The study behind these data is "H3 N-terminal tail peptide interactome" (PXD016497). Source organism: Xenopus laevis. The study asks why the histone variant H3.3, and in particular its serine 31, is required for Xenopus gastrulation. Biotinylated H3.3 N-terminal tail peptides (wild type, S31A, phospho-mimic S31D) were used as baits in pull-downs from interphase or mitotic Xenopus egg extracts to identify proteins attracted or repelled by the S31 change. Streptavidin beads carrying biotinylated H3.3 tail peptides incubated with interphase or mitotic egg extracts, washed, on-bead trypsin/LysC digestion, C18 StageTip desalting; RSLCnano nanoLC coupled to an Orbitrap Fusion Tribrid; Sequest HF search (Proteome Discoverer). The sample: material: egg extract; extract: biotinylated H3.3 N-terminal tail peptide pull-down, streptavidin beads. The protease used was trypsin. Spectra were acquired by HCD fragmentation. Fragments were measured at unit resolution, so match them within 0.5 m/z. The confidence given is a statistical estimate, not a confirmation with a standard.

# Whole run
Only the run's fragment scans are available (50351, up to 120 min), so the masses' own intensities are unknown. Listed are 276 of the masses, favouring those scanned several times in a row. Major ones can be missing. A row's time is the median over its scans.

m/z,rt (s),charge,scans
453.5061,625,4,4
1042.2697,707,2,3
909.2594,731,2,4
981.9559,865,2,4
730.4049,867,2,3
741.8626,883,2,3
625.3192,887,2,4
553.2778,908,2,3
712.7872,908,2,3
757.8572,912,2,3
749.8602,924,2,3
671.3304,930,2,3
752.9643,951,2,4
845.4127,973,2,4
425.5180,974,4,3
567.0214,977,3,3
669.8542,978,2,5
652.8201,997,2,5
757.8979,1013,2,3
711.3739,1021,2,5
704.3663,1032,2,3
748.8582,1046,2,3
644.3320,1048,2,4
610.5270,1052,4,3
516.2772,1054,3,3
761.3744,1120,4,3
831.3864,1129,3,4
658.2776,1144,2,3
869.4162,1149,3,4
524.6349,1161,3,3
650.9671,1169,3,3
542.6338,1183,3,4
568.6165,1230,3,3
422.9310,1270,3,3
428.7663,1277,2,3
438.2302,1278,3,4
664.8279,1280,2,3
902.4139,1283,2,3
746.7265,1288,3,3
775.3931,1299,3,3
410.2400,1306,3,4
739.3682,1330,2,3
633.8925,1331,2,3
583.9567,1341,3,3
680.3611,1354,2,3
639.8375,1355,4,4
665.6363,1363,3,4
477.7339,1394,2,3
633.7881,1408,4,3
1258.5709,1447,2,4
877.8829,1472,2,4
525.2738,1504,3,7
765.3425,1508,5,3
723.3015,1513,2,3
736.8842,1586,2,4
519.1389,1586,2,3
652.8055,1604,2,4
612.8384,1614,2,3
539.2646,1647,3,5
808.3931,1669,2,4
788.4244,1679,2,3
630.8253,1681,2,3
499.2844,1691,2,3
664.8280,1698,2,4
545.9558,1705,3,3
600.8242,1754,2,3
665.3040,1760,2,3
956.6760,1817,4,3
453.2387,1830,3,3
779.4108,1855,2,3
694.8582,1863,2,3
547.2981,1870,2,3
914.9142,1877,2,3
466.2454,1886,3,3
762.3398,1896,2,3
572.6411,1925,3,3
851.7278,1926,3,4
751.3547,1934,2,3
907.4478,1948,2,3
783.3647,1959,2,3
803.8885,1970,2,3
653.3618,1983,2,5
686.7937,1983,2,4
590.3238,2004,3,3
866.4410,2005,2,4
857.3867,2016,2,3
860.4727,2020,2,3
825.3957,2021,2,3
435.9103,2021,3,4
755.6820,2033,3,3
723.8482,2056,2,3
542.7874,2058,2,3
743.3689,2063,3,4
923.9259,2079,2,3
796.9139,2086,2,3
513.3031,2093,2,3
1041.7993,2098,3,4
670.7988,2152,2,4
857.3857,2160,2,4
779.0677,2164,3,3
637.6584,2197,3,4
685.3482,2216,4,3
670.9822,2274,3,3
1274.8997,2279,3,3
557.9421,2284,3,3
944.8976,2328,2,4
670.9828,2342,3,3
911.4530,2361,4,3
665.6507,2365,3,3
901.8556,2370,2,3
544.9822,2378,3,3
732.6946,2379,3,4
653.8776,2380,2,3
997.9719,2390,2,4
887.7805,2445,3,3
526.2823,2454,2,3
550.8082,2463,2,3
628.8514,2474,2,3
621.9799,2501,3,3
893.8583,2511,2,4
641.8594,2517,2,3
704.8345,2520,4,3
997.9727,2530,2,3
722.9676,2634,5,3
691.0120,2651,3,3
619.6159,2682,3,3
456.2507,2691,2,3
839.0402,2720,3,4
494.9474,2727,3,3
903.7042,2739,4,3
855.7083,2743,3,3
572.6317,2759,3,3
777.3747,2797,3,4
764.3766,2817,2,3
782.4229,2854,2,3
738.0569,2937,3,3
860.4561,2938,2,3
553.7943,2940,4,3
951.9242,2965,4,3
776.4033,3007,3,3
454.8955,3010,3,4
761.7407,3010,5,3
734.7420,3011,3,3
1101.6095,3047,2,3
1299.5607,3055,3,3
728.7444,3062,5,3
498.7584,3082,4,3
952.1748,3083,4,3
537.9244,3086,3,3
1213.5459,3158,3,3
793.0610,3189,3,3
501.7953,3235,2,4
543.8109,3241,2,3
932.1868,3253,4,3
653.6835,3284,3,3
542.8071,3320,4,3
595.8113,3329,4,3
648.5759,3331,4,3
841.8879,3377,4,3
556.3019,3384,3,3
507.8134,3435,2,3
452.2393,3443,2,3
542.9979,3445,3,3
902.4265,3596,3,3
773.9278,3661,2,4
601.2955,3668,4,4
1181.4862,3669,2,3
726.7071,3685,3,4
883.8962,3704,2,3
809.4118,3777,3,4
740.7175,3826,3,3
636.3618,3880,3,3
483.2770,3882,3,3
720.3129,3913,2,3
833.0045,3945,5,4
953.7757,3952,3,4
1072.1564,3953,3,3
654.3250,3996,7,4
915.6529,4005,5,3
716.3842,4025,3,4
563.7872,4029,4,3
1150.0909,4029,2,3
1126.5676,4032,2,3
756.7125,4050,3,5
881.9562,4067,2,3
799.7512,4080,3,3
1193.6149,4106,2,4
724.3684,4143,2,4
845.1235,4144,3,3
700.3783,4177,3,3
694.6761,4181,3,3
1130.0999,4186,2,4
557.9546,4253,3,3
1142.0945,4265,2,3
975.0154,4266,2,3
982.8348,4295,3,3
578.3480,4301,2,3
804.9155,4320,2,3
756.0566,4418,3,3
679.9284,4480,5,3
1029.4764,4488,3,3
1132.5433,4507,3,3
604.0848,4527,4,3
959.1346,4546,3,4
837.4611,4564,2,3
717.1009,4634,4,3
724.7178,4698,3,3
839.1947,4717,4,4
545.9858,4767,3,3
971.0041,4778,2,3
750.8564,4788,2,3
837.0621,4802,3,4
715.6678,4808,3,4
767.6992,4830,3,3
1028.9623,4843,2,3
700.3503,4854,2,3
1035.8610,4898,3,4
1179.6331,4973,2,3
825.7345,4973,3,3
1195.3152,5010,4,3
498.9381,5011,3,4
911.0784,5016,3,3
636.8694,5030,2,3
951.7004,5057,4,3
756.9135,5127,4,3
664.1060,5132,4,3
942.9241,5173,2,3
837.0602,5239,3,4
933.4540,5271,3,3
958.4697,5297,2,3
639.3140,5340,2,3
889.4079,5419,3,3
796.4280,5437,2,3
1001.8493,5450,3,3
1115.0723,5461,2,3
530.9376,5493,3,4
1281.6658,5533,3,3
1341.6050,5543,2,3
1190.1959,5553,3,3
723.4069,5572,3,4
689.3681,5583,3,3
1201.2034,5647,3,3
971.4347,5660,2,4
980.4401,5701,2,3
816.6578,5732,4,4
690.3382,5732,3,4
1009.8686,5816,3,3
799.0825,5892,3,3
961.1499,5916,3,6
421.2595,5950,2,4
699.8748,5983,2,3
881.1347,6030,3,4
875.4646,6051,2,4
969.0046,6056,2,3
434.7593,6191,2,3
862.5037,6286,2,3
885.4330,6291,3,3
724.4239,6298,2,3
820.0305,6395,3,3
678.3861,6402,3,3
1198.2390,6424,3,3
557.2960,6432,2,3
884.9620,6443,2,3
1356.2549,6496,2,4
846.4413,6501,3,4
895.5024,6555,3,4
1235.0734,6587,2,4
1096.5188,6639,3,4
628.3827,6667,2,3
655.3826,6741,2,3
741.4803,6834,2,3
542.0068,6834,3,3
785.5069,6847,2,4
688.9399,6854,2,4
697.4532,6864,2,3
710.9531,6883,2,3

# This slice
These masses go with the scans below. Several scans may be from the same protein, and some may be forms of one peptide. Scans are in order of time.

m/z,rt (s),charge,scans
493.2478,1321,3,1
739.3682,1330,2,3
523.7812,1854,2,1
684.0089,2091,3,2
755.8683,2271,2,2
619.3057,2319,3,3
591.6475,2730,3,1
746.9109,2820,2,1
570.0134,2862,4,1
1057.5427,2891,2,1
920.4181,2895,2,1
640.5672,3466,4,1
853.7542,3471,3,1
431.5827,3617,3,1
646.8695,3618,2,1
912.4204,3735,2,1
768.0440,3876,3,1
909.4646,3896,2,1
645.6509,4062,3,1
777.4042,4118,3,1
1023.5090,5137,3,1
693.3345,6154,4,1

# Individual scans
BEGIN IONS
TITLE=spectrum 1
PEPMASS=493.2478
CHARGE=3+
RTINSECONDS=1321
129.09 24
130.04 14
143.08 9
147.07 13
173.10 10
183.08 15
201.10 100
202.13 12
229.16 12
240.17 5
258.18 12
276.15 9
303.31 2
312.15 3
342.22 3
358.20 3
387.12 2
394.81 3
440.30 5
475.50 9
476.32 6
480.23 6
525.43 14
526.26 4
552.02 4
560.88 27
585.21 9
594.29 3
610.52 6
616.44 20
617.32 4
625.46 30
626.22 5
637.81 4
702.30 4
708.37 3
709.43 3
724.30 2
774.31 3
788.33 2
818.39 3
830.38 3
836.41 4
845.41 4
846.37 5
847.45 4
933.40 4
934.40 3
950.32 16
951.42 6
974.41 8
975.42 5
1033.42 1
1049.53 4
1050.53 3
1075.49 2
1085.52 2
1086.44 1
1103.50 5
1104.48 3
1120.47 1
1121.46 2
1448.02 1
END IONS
Peak identities: y1 147.07 | y2 276.15 | y5 708.37 | y6 836.41 | y7 950.32 | y7^2 475.50 | y8 1049.53 | y8^2 525.43 | y9 1120.47 | y9^2 560.88 | y10^2 625.46 | b2 229.16 | b3 358.20 | y1-18 129.09 | y2-18 258.18 | y3-18 387.12 | y6-18 818.39 | y7-17 933.40 | y9-17 1103.50 | y10-18^2 616.44 | a2 201.10 | y7-17 iso1 934.40 | y7 iso1 951.42 | y8 iso1 1050.53 | y9-17 iso1 1104.48
Peptide matches:
- DLEAVNQRFEEK	confident, 99%

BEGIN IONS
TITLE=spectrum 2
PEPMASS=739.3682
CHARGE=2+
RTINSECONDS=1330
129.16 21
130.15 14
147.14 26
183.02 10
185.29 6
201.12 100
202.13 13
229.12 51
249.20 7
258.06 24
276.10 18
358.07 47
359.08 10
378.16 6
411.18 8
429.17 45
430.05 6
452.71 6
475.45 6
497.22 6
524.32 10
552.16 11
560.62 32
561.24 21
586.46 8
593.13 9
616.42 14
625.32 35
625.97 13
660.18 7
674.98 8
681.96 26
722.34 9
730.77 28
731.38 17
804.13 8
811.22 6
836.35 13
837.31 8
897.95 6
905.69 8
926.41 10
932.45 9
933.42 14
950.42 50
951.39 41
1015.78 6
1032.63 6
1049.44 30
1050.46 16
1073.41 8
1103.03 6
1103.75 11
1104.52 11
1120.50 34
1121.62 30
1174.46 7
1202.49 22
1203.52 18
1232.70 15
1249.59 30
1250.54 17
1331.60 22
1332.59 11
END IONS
The same neutral mass as scan 1, in a different charge state and at about the same time. Shared peaks include scan 1's y1, y2, y6, y7, y8, y9, y9^2 and y10^2.
Peak identities: y1 147.14 | y2 276.10 | y4 552.16 | y6 836.35 | y7 950.42 | y8 1049.44 | y9 1120.50 | y9^2 560.62 | y10 1249.59 | y10^2 625.32 | y11^2 681.96 | b2 229.12 | b3 358.07 | b4 429.17 | b8 926.41 | b9 1073.41 | b10 1202.49 | b11 1331.60 | y1-18 129.16 | y2-18 258.06 | y7-18 932.45 | y7-17 933.42 | y10-18^2 616.42 | b4-18 411.18 | a2 201.12 | a10 1174.46 | b3 iso1 359.08 | b4 iso1 430.05 | y6 iso1 837.31 | y8 iso1 1050.46 | y9 iso1 1121.62 | b10 iso1 1203.52 | y10 iso1 1250.54 | b11 iso1 1332.59
Peptide matches:
- DLEAVNQRFEEK	confident, 99%

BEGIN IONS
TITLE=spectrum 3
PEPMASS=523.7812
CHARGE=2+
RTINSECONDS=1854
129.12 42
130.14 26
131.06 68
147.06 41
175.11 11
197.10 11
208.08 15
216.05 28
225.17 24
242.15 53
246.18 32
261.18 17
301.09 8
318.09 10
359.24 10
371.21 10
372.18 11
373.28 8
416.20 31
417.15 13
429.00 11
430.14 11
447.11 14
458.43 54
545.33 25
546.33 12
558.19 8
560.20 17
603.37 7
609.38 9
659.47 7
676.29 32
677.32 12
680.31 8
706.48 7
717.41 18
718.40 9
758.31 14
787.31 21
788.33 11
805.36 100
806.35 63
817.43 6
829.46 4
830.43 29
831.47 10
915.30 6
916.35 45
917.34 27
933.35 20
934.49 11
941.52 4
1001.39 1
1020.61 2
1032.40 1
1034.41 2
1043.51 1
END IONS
Peak identities: y1 147.06 | y2 246.18 | y3 359.24 | y4 416.20 | y5 545.33 | y6 676.29 | y7 805.36 | y8 933.35 | b2 242.15 | b3 371.21 | y1-18 129.12 | y7-18 787.31 | y8-18 915.30 | y8-17 916.35 | b2-17 225.17 | a5 603.37 | y5 iso1 546.33 | y6 iso1 677.32 | y7 iso1 806.35 | y8-17 iso1 917.34 | y8 iso1 934.49
Peptide matches:
- LQEMEGIVK	confident, 99%

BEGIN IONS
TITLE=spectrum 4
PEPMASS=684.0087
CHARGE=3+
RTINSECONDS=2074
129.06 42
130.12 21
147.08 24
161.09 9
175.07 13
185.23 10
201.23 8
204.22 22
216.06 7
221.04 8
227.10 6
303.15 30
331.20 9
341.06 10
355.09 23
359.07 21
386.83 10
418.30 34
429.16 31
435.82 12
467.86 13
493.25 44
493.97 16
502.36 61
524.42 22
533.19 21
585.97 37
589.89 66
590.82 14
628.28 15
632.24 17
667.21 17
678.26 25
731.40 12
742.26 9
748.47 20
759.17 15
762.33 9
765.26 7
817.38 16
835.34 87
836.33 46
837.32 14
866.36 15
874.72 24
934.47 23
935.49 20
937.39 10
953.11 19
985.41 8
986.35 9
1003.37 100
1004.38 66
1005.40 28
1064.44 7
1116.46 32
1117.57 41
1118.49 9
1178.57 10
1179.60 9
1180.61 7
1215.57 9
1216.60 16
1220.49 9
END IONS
Peak identities: y1 147.08 | y2 204.22 | y3 303.15 | y5 533.19 | y6^2 331.20 | y7 748.47 | y8 835.34 | y9 934.47 | y9^2 467.86 | y10^2 524.42 | b5 628.28 | b8 1003.37 | b8^2 502.36 | b9 1116.46 | b10 1215.57 | b15^2 874.72 | y1-18 129.06 | b6-17 742.26 | b8-18 985.41 | b8-17 986.35 | y4 or y8^2 418.30 | y7-17 or a6 731.40 | y8-18 or b14^2 817.38 | precursor-18^3 678.26 | y8 iso1 836.33 | b8 iso1 1004.38
Peptide matches:
- QLRTEMEDLVSSKDDVGK	confident, 99%

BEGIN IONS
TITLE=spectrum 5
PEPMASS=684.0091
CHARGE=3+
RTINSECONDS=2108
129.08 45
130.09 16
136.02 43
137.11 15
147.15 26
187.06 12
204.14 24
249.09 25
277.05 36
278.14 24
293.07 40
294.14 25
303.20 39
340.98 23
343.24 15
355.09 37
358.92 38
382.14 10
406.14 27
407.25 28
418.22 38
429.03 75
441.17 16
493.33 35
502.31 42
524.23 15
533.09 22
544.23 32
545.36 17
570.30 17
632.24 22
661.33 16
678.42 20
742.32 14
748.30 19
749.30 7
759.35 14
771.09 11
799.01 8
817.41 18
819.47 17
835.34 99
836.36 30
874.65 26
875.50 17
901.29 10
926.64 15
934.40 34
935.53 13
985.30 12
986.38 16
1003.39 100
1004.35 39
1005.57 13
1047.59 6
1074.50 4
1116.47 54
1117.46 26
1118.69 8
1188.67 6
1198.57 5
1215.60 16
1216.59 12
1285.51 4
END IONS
The same precursor as scan 4. Recurring here: that scan's y1, y2, y3, y5, y7, y8, y9 and y10^2.
Peak identities: y1 147.15 | y2 204.14 | y3 303.20 | y4 418.22 | y5 533.09 | y6 661.33 | y7 748.30 | y8 835.34 | y9 934.40 | y10 1047.59 | y10^2 524.23 | b8 1003.39 | b8^2 502.31 | b9 1116.47 | b10 1215.60 | b15^2 874.65 | y1-18 129.08 | y2-17 187.06 | b6-17 742.32 | b8-18 985.30 | b8-17 986.38 | b10-17 1198.57 | b11-17 1285.51 | b6 or b13^2 759.35 | y7 iso1 749.30 | y8 iso1 836.36 | y9 iso1 935.53 | b8 iso1 1004.35 | b9 iso1 1117.46 | b10 iso1 1216.59
Peptide matches:
- QLRTEMEDLVSSKDDVGK	confident, 99%

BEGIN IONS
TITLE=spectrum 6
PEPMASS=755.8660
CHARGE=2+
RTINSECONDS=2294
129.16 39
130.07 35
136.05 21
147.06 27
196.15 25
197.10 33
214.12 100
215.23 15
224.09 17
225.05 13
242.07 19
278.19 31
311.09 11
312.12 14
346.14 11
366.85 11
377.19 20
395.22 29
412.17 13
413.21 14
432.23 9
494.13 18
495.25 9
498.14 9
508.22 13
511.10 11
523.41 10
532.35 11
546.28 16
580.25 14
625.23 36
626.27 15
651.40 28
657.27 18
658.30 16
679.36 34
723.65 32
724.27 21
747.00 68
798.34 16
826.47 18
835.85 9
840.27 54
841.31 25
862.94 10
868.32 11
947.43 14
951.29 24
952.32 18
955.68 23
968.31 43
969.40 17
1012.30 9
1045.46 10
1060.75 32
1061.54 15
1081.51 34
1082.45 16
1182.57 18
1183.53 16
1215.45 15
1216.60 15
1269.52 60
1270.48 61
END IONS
Peak identities: y1 147.06 | y2 278.19 | y4 494.13 | y5 625.23 | y6^2 377.19 | y7 840.27 | y8 968.31 | y9 1081.51 | y10 1182.57 | y11 1269.52 | b2 242.07 | y1-18 129.16 | b2-18 224.09 | b3-18 311.09 | b3-17 312.12 | b4-18 412.17 | b4-17 413.21 | b8-18 868.32 | b11-18 1215.45 | b11-17 1216.60 | a2 214.12 | precursor-18^2 747.00 | y5 iso1 626.27 | y7 iso1 841.31 | y8 iso1 969.40 | y9 iso1 1082.45 | y10 iso1 1183.53
Peptide matches:
- QISTLQSQMTDMK	confident, 99%

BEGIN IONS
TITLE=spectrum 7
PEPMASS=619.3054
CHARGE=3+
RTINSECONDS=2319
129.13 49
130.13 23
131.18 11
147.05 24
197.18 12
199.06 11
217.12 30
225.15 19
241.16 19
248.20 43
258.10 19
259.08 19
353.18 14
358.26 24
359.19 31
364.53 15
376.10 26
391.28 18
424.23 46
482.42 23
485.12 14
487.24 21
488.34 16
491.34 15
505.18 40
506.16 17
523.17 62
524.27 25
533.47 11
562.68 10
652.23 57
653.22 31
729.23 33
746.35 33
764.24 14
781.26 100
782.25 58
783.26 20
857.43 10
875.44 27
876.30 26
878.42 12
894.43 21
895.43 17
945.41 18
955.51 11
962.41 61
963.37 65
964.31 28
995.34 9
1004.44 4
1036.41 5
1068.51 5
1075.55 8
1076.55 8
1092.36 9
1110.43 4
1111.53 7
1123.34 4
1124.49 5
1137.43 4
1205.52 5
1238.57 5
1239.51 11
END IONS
Peak identities: y1 147.05 | y2 248.20 | y3 376.10 | y4 505.18 | y6 746.35 | y7 875.44 | y8 962.41 | y9 1075.55 | b2 225.15 | b3 353.18 | b4 424.23 | b5 523.17 | b6 652.23 | b7 781.26 | b7^2 391.28 | b8 894.43 | b9^2 491.34 | b10 1110.43 | b11 1238.57 | y1-18 129.13 | y4-18 487.24 | y7-18 857.43 | y8-17 945.41 | b7-17 764.24 | b9-18 963.37 | b5 iso1 524.27 | b6 iso1 653.22 | b7 iso1 782.25 | b9-18 iso1 964.31
Peptide matches:
- HSQAVEELSEQLEQTK	confident, 99%

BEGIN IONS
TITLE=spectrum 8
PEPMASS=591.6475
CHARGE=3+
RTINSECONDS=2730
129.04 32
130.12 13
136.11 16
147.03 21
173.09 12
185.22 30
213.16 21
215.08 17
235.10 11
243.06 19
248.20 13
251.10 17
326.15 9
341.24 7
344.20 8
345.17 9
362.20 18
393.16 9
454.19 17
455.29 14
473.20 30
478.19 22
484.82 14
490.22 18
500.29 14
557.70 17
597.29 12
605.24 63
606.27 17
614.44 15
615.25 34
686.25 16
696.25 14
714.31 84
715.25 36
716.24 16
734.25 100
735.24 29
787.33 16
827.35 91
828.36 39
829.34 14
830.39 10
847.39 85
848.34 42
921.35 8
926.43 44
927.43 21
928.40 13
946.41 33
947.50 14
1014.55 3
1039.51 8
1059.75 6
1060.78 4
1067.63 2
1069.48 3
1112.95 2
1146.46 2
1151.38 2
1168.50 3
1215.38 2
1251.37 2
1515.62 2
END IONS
Peak identities: y1 147.03 | y2 248.20 | y3 362.20 | y4 490.22 | y5 605.24 | y6 734.25 | y7 847.39 | y8 946.41 | b4 500.29 | b4^2 251.10 | b5 615.25 | b6 714.31 | b7 827.35 | b8 926.43 | b9 1039.51 | b10 1168.50 | y1-18 129.04 | y3-18 344.20 | y3-17 345.17 | y4-17 473.20 | b5-18 597.29 | b6-18 696.25 | y5 iso1 606.27 | b6 iso1 715.25 | y6 iso1 735.24 | b7 iso1 828.36 | y7 iso1 848.34 | b8 iso1 927.43 | y8 iso1 947.50
Peptide matches:
- KLEEDVLVLEDQNTK	confident, 99%

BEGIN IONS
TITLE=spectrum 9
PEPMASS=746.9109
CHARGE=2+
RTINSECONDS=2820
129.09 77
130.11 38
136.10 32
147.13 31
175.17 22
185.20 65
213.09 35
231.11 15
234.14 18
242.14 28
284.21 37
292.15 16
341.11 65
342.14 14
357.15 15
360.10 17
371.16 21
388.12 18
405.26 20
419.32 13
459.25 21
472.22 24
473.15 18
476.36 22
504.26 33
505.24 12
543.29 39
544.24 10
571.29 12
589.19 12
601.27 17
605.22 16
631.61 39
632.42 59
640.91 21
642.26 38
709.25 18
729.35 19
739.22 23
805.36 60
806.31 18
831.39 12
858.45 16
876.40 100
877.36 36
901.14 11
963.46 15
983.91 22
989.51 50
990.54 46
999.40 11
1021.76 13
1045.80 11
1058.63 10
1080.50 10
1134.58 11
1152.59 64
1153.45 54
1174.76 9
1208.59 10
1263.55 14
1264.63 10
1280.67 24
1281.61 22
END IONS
Peak identities: y1 147.13 | y2 284.21 | y3 371.16 | y4 472.22 | y5 543.29 | y6 642.26 | y7 805.36 | y8 876.40 | y9 989.51 | y10 1152.59 | y11 1280.67 | y11^2 640.91 | b2 213.09 | b3 341.11 | b4 504.26 | y1-18 129.09 | y8-18 858.45 | y10-18 1134.58 | a2 185.20 | a4 476.36 | imm Y 136.10 | b4 iso1 505.24 | y5 iso1 544.24 | y7 iso1 806.31 | y8 iso1 877.36 | y10 iso1 1153.45 | y11 iso1 1281.61
Peptide matches:
- VIQYLAYVATSHK	confident, 99%

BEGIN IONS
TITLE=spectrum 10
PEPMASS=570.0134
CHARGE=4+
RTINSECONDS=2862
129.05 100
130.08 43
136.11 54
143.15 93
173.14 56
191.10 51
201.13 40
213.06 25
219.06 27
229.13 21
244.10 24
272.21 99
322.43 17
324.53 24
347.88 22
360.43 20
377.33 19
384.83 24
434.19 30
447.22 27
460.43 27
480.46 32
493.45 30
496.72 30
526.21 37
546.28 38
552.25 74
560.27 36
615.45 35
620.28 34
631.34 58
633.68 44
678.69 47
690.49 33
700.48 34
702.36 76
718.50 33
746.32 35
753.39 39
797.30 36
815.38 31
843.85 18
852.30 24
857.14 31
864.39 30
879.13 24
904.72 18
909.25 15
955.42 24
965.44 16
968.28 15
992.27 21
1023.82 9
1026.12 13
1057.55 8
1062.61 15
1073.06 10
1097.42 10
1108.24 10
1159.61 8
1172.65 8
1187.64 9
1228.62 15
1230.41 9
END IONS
Peak identities: y3 360.43 | y5 560.27 | y6 631.34 | y7 702.36 | y8 815.38 | y16^3 620.28 | y17^2 965.44 | b2 219.06 | y1-18 129.05 | a2 191.10
Peptide matches:
- SMEAEMIHM[Oxidation]QEELAAAERGK	possible, 50%
- SMEAEM[Oxidation]IHMQEELAAAERGK	possible, 40%
These differ only in where the modification sits.

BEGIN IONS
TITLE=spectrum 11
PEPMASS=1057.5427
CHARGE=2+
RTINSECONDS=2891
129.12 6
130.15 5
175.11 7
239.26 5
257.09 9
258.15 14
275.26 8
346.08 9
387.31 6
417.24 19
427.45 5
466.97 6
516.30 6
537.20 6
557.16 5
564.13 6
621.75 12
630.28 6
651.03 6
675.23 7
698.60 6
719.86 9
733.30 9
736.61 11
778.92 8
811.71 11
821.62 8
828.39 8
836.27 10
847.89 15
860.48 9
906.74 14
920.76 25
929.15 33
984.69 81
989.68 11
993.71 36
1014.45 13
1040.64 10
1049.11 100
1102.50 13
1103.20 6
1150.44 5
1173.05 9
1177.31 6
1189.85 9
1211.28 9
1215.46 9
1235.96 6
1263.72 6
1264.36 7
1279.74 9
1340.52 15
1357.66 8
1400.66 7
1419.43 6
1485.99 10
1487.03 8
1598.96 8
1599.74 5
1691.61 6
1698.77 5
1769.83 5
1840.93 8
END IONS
Peak identities: y2 275.26 | y3 346.08 | y4 417.24 | y6 675.23 | y10 1102.50 | y11 1215.46 | y13 1357.66 | y15 1598.96 | y17^2 929.15 | y18^2 993.71 | b2 258.15 | b3 387.31 | b7 828.39 | y1-18 129.12 | y2-18 257.09 | y9-17 1014.45 | b18^2 or y18-18^2 984.69
Peptide matches:
- KEEELQAALARAEEEAAQK	confident, 99%

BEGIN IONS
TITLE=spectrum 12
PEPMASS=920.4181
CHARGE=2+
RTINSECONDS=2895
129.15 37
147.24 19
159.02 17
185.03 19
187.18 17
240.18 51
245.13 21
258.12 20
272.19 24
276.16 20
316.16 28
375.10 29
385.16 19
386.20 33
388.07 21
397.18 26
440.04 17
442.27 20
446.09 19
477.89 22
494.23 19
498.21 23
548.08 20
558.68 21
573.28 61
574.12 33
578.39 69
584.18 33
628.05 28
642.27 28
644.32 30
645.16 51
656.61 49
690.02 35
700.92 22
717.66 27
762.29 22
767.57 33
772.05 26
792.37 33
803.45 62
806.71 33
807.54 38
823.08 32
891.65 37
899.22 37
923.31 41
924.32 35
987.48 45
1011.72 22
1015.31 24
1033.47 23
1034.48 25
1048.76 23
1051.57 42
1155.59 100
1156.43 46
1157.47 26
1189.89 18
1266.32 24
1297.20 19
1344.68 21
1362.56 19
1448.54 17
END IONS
Peak identities: y1 147.24 | y2 276.16 | y5 645.16 | y6 792.37 | y7 923.31 | y8 1051.57 | b2 187.18 | b3 316.16 | b6 690.02 | y2-18 258.12 | y8-18 1033.47 | b8-18 899.22 | a2 159.02 | a5 548.08
Peptide matches:
- VSEMENVQMM[Oxidation]LQQEK	probable, 95%

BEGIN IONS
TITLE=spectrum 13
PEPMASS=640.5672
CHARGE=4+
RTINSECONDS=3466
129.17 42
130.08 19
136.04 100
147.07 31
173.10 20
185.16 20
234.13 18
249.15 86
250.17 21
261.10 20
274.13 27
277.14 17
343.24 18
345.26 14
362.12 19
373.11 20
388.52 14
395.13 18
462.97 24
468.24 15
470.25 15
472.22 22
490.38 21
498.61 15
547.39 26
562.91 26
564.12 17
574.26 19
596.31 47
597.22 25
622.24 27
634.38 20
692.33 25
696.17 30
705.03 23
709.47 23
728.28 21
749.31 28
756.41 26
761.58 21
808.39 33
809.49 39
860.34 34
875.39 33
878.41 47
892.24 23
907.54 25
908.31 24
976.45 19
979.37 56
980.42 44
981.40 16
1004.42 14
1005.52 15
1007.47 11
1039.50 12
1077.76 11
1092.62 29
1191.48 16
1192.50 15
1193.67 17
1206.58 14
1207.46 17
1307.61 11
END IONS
Peak identities: y1 147.07 | y2 234.13 | y3 362.12 | y6 749.31 | y7 878.41 | y8 979.37 | y8^2 490.38 | y9 1092.62 | y10 1206.58 | y11 1307.61 | y12^2 705.03 | y12^3 470.25 | y18^2 1077.76 | b2 277.14 | b7 875.39 | b8 1004.42 | y7-18 860.34 | a2 249.15 | a8 976.45 | imm Y 136.04 | y8 iso1 980.42
Peptide matches:
- LYEERIAEFTTNLTEEEEKSK	confident, 99%

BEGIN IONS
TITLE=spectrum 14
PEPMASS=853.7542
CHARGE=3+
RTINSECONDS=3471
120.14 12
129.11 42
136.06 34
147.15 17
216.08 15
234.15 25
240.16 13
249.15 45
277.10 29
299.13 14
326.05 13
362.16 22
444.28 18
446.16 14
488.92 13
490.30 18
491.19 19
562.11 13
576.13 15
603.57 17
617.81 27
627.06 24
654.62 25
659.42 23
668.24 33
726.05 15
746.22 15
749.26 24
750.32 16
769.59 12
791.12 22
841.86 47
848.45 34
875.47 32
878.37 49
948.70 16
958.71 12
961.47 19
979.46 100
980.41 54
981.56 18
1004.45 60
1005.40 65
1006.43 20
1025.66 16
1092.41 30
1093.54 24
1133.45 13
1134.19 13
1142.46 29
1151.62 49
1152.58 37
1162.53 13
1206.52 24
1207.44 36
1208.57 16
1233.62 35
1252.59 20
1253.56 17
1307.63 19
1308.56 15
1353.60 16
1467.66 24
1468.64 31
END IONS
The same neutral mass as scan 13, in a different charge state and at about the same time. Recurring here: scan 13's y3, y6, y7, y8, y8^2, y9, y10 and y11.
Peak identities: y1 147.15 | y2 234.15 | y3 362.16 | y4 491.19 | y6 749.26 | y7 878.37 | y8 979.46 | y8^2 490.30 | y9 1092.41 | y10 1206.52 | y11 1307.63 | y11^2 654.62 | y19^2 1142.46 | b2 277.10 | b7 875.47 | b8 1004.45 | b9 1151.62 | b10 1252.59 | b10^2 627.06 | b11 1353.60 | b12 1467.66 | b13^2 791.12 | b14^2 841.86 | b20^2 1207.44 | y1-18 129.11 | y2-18 216.08 | a2 249.15 | b10-18^2 or y16-18^3 617.81 | b16-18^2 or y8-18 961.47 | imm F 120.14 | imm Y 136.06 | y8 iso1 980.41 | y9 iso1 1093.54 | b9 iso1 1152.58 | b10 iso1 1253.56 | y11 iso1 1308.56
Peptide matches:
- LYEERIAEFTTNLTEEEEKSK	confident, 99%

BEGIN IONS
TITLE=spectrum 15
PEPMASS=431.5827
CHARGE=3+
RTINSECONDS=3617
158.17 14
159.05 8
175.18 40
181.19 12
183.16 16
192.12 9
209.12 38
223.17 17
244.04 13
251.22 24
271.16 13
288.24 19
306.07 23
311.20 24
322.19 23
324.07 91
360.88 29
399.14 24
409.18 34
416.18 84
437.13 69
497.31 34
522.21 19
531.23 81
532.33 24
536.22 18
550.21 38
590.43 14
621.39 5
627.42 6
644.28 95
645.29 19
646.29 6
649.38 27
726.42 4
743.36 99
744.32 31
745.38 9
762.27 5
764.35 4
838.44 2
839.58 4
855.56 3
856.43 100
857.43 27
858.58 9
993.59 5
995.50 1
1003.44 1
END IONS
Peak identities: y1 175.18 | y2 288.24 | y3 416.18 | y4 531.23 | y5 644.28 | y6 743.36 | y7 856.43 | y8 993.59 | y8^2 497.31 | y10^2 590.43 | b4 437.13 | b5 550.21 | b6 649.38 | b7 762.27 | y2-17 271.16 | y3-17 399.14 | y5-17 627.42 | y6-17 726.42 | y7-18 838.44 | a4 409.18 | y4 iso1 532.33 | y5 iso1 645.29 | y6 iso1 744.32 | y7 iso1 857.43
Peptide matches:
- LDAHLVLDQLR	confident, 99%

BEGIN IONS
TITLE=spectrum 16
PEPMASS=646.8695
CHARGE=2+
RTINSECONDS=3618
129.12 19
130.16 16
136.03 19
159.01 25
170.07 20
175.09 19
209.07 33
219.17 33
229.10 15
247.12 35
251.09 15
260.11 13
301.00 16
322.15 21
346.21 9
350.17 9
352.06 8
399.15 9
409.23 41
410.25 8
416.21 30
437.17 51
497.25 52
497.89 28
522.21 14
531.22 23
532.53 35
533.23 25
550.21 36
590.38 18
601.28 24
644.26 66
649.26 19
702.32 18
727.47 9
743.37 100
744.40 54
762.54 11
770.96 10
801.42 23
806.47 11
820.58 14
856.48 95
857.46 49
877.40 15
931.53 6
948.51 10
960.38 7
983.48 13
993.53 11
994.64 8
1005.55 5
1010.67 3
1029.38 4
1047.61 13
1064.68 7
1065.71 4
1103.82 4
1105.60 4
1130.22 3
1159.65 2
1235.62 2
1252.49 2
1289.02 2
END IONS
The same neutral mass as scan 15, in a different charge state and at about the same time. Recurring here: scan 15's y3, y4, y5, y6, y7, y8, y8^2 and y10^2.
Peak identities: y1 175.09 | y3 416.21 | y4 531.22 | y5 644.26 | y6 743.37 | y7 856.48 | y8 993.53 | y8^2 497.25 | y9 1064.68 | y10^2 590.38 | b2 229.10 | b4 437.17 | b5 550.21 | b6 649.26 | b8 877.40 | b9 1005.55 | y3-17 399.15 | y9-17 1047.61 | a5 522.21 | y9^2 or b5-17 533.23 | y6 iso1 744.40 | y7 iso1 857.46 | y8 iso1 994.64 | y9 iso1 1065.71
Peptide matches:
- LDAHLVLDQLR	confident, 99%

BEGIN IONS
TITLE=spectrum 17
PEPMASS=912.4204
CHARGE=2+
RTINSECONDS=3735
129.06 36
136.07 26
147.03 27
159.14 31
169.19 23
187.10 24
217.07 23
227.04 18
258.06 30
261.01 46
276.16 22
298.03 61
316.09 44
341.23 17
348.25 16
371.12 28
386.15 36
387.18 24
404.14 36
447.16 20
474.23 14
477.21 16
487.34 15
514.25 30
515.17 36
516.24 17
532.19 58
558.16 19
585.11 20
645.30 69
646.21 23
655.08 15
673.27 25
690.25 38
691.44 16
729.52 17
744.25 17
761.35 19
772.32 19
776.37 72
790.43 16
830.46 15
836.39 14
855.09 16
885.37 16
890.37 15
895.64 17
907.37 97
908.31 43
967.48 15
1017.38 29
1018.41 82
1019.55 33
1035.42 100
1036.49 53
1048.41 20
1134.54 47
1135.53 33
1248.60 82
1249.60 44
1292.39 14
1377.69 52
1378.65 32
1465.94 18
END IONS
Against scan 12, this peptide measures about 16.00 Da lighter. The peaks in common include that scan's b2, b3, b6, y1, y2 and y5. Shifted by that mass: that scan's y6 to 776.37, y7 to 907.37, y8 to 1035.42.
Peak identities: y1 147.03 | y2 276.16 | y3 404.14 | y4 532.19 | y5 645.30 | y6 776.37 | y7 907.37 | y8 1035.42 | y9 1134.54 | y10 1248.60 | y11 1377.69 | b2 187.10 | b3 316.09 | b4 447.16 | b6 690.25 | b9 1048.41 | b11 1292.39 | y1-18 129.06 | y3-18 386.15 | y4-18 514.25 | y4-17 515.17 | y7-17 890.37 | y8-18 1017.38 | b2-18 169.19 | b3-18 298.03 | b5-18 558.16 | b6-17 673.27 | b7-17 772.32 | a2 159.14 | a7 761.35 | y5 iso1 646.21 | b6 iso1 691.44 | y7 iso1 908.31 | y8 iso1 1036.49 | y9 iso1 1135.53 | y10 iso1 1249.60 | y11 iso1 1378.65
Peptide matches:
- VSEMENVQMMLQQEK	confident, 99%

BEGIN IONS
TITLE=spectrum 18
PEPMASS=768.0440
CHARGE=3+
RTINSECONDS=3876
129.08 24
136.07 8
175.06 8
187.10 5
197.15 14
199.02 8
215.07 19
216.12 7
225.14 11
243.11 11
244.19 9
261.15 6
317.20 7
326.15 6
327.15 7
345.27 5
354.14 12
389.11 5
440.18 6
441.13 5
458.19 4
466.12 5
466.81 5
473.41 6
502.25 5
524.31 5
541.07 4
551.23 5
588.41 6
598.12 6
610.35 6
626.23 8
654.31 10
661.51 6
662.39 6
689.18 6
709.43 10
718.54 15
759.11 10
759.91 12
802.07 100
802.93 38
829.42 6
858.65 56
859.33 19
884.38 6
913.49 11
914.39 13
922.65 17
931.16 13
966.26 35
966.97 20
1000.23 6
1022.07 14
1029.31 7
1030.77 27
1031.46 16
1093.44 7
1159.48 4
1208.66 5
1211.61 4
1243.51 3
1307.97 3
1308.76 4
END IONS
Peak identities: y1 175.06 | y3 317.20 | y4 473.41 | y6 689.18 | y6^2 345.27 | y10^2 588.41 | y14^2 802.07 | y15^2 858.65 | y16^2 922.65 | y17^2 966.26 | y18^2 1030.77 | b2 243.11 | y8-17 914.39 | b2-18 225.14 | b3-18 354.14 | a2 215.07 | y8-18 or y16-18^2 913.49
Peptide matches:
- ELESQIGELQEDLESERAAR	confident, 99%

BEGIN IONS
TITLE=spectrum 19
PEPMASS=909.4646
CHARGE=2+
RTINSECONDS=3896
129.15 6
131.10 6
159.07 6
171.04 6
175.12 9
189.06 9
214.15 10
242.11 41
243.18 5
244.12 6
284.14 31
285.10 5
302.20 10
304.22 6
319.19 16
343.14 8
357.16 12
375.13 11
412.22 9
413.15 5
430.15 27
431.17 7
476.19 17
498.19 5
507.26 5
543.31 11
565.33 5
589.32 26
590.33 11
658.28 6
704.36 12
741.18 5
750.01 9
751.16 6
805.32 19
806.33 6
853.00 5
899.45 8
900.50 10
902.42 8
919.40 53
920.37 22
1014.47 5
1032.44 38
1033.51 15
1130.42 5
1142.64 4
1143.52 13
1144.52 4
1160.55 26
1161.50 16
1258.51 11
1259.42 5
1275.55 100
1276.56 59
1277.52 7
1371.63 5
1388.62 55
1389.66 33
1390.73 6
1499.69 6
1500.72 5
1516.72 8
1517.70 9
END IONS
Peak identities: y1 175.12 | y2 304.22 | y3 375.13 | y4 476.19 | y5 589.32 | y6 704.36 | y7 805.32 | y8 919.40 | y9 1032.44 | y10 1160.55 | y11 1275.55 | y12 1388.62 | y13 1516.72 | b2 189.06 | b3 302.20 | b4 430.15 | b5 543.31 | b6 658.28 | b8 899.45 | y3-18 357.16 | y8-17 902.42 | y9-18 1014.47 | y10-18 1142.64 | y10-17 1143.52 | y11-17 1258.51 | y12-17 1371.63 | y13-17 1499.69 | y13-18^2 750.01 | b2-18 171.04 | b3-18 284.14 | b4-18 412.22 | precursor-18^2 900.50 | b4 iso1 431.17 | y5 iso1 590.33 | y7 iso1 806.33 | y8 iso1 920.37 | y9 iso1 1033.51 | y10-17 iso1 1144.52 | y10 iso1 1161.50 | y11-17 iso1 1259.42 | y11 iso1 1276.56 | y12 iso1 1389.66 | y13-17 iso1 1500.72 | y13 iso1 1517.70
Peptide matches:
- STLQIDQLNTDLTAER	confident, 99%

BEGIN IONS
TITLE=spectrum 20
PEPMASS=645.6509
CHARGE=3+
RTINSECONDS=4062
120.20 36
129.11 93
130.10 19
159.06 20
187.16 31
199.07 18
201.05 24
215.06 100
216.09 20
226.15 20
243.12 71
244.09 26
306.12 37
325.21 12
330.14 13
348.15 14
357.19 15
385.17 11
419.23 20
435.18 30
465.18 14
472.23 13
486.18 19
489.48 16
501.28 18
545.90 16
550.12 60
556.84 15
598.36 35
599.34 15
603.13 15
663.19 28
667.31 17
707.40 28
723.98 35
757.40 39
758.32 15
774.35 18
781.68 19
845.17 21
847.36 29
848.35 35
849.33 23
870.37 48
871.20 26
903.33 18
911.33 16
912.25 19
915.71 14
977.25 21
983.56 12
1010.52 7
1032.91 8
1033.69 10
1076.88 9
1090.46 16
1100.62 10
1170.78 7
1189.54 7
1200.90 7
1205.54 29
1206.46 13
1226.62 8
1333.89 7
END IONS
Peak identities: y3 348.15 | y4 435.18 | y5 550.12 | y6 663.19 | y8 848.35 | y9 977.25 | y9^2 489.48 | y10 1090.46 | y10^2 545.90 | y11 1205.54 | y11^2 603.13 | y12^2 667.31 | y13^2 723.98 | y14^2 781.68 | y15^2 847.36 | y16^2 911.33 | b2 243.12 | b7 845.17 | y1-18 129.11 | y3-18 330.14 | y7-17 774.35 | a2 215.06 | y8 iso1 849.33 | y11 iso1 1206.46
Peptide matches:
- LEMDLKDLEGQIDSSNK	confident, 99%

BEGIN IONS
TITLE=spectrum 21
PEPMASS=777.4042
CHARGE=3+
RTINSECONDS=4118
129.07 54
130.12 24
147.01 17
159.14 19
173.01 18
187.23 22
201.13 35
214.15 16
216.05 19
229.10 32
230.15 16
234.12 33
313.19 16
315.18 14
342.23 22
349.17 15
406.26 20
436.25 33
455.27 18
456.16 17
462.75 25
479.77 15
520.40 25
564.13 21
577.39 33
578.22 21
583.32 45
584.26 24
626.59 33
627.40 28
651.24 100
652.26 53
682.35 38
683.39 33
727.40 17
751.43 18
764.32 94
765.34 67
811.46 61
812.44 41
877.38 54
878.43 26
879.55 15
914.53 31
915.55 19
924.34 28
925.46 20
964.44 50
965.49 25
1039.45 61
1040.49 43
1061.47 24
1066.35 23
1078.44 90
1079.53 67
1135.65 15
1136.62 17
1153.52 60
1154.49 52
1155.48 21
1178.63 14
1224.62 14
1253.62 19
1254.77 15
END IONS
Peak identities: y1 147.01 | y2 234.12 | y3 349.17 | y4 436.25 | y5 564.13 | y6 651.24 | y7 764.32 | y8 877.38 | y9 964.44 | y10 1078.44 | b3 342.23 | b4 455.27 | b5 583.32 | b6 682.35 | b7 811.46 | b7^2 406.26 | b8 924.34 | b8^2 462.75 | b9 1039.45 | b9^2 520.40 | b10 1153.52 | b10^2 577.39 | b11^2 626.59 | b13^2 727.40 | y1-18 129.07 | y2-18 216.05 | y10-17 1061.47 | y14-18^2 751.43 | y6 iso1 652.26 | y8 iso1 878.43 | b8 iso1 925.46 | y9 iso1 965.49 | b9 iso1 1040.49 | y10 iso1 1079.53 | b10 iso1 1154.49
Peptide matches:
- ANRLQVELDNVNSLLSQSDSK	confident, 99%

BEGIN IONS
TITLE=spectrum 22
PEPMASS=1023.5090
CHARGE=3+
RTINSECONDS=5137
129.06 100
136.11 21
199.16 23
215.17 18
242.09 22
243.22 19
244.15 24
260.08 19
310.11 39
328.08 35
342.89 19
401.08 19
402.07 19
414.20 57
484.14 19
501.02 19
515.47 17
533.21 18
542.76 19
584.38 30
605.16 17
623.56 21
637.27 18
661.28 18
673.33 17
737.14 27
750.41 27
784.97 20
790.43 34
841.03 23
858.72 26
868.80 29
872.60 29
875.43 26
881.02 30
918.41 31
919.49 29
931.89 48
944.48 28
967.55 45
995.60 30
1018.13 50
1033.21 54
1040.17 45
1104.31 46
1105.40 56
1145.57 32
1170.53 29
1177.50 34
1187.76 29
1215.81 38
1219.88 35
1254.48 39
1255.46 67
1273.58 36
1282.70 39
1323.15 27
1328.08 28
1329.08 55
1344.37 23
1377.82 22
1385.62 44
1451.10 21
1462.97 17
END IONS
Peak identities: y5 661.28 | y6 790.43 | y7 918.41 | y10 1273.58 | y10^2 637.27 | y12^2 737.14 | y14^2 858.72 | y15^2 931.89 | y18^2 1104.31 | y21^2 1254.48 | y22^2 1328.08 | y23^2 1385.62 | b4 414.20 | y1-18 129.06
Peptide matches:
- LGKDFSTLESQFQDAQELLQEETRQK	probable, 90%

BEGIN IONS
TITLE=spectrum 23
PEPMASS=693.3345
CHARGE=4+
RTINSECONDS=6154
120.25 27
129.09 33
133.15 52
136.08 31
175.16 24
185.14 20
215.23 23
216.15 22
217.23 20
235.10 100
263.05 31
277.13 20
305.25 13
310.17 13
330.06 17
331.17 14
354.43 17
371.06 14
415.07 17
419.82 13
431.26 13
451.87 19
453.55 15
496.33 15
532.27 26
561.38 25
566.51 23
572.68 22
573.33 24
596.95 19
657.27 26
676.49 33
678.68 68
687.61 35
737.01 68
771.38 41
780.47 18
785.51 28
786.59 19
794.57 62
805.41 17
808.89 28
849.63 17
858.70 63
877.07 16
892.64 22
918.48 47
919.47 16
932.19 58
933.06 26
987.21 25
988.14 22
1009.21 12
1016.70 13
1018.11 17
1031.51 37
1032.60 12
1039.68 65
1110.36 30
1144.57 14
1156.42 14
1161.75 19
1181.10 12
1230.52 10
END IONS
Against scan 22, the neutral mass is about 298.20 Da lighter. Recurring here: that scan's y7, y12^2, y14^2 and y15^2.
Peak identities: y3 431.26 | y4 532.27 | y7 918.48 | y8 1031.51 | y9 1144.57 | y12^2 737.01 | y13^2 794.57 | y14^2 858.70 | y15^2 932.19 | y17^2 1039.68 | b2 263.05 | b7 780.47 | y1-18 129.09 | y13-18^2 785.51 | b12-18^2 676.49 | b20-18^2 1161.75 | a2 235.10 | y14^3 or y9^2 572.68 | imm F 120.25 | y7 iso1 919.47 | y8 iso1 1032.60
Peptide matches:
- DFSTLESQFQDAQELLQEETRQK	confident, 99%

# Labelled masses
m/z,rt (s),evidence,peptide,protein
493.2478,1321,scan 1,DLEAVNQRFEEK,myh9.L
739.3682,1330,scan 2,DLEAVNQRFEEK,myh9.L
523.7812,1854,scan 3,LQEMEGIVK,myh9.L
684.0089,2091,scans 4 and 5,QLRTEMEDLVSSKDDVGK,myh9.L
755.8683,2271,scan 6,QISTLQSQMTDMK,myh9.L
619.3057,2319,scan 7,HSQAVEELSEQLEQTK,myh9.L
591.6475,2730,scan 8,KLEEDVLVLEDQNTK,myh9.L
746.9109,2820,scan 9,VIQYLAYVATSHK,myh9.L
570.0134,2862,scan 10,SMEAEMIHM[Oxidation]QEELAAAERGK (site uncertain),myh9.L
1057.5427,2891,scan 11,KEEELQAALARAEEEAAQK,myh9.L
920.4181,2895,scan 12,VSEMENVQMM[Oxidation]LQQEK,myh9.L
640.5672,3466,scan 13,LYEERIAEFTTNLTEEEEKSK,myh9.L
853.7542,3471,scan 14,LYEERIAEFTTNLTEEEEKSK,myh9.L
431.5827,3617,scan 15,LDAHLVLDQLR,myh9.L
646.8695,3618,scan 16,LDAHLVLDQLR,myh9.L
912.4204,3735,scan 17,VSEMENVQMMLQQEK,myh9.L
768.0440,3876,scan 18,ELESQIGELQEDLESERAAR,myh9.L
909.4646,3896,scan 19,STLQIDQLNTDLTAER,myh9.L
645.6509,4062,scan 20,LEMDLKDLEGQIDSSNK,myh9.L
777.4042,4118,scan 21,ANRLQVELDNVNSLLSQSDSK,myh9.L
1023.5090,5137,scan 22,LGKDFSTLESQFQDAQELLQEETRQK,myh9.L
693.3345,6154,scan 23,DFSTLESQFQDAQELLQEETRQK,myh9.L

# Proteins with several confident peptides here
- Scans 1, 2, 3, 4, 5, 6, 7, 8, 9, 10, 11, 12, 13, 14, 15, 16, 17, 18, 19, 20, 21, 22 and 23: 18 peptides of Myosin-9 (myh9.L, O93522). These scans cover residues 187-199, 683-693, 868-882, 975-989, 996-1016, 1081-1099, 1108-1127, 1194-1209, 1275-1295, 1299-1324, 1358-1370, 1393-1404, 1501-1518, 1615-1631, 1677-1696, 1755-1770 and 1794-1802 of its 1964 residues.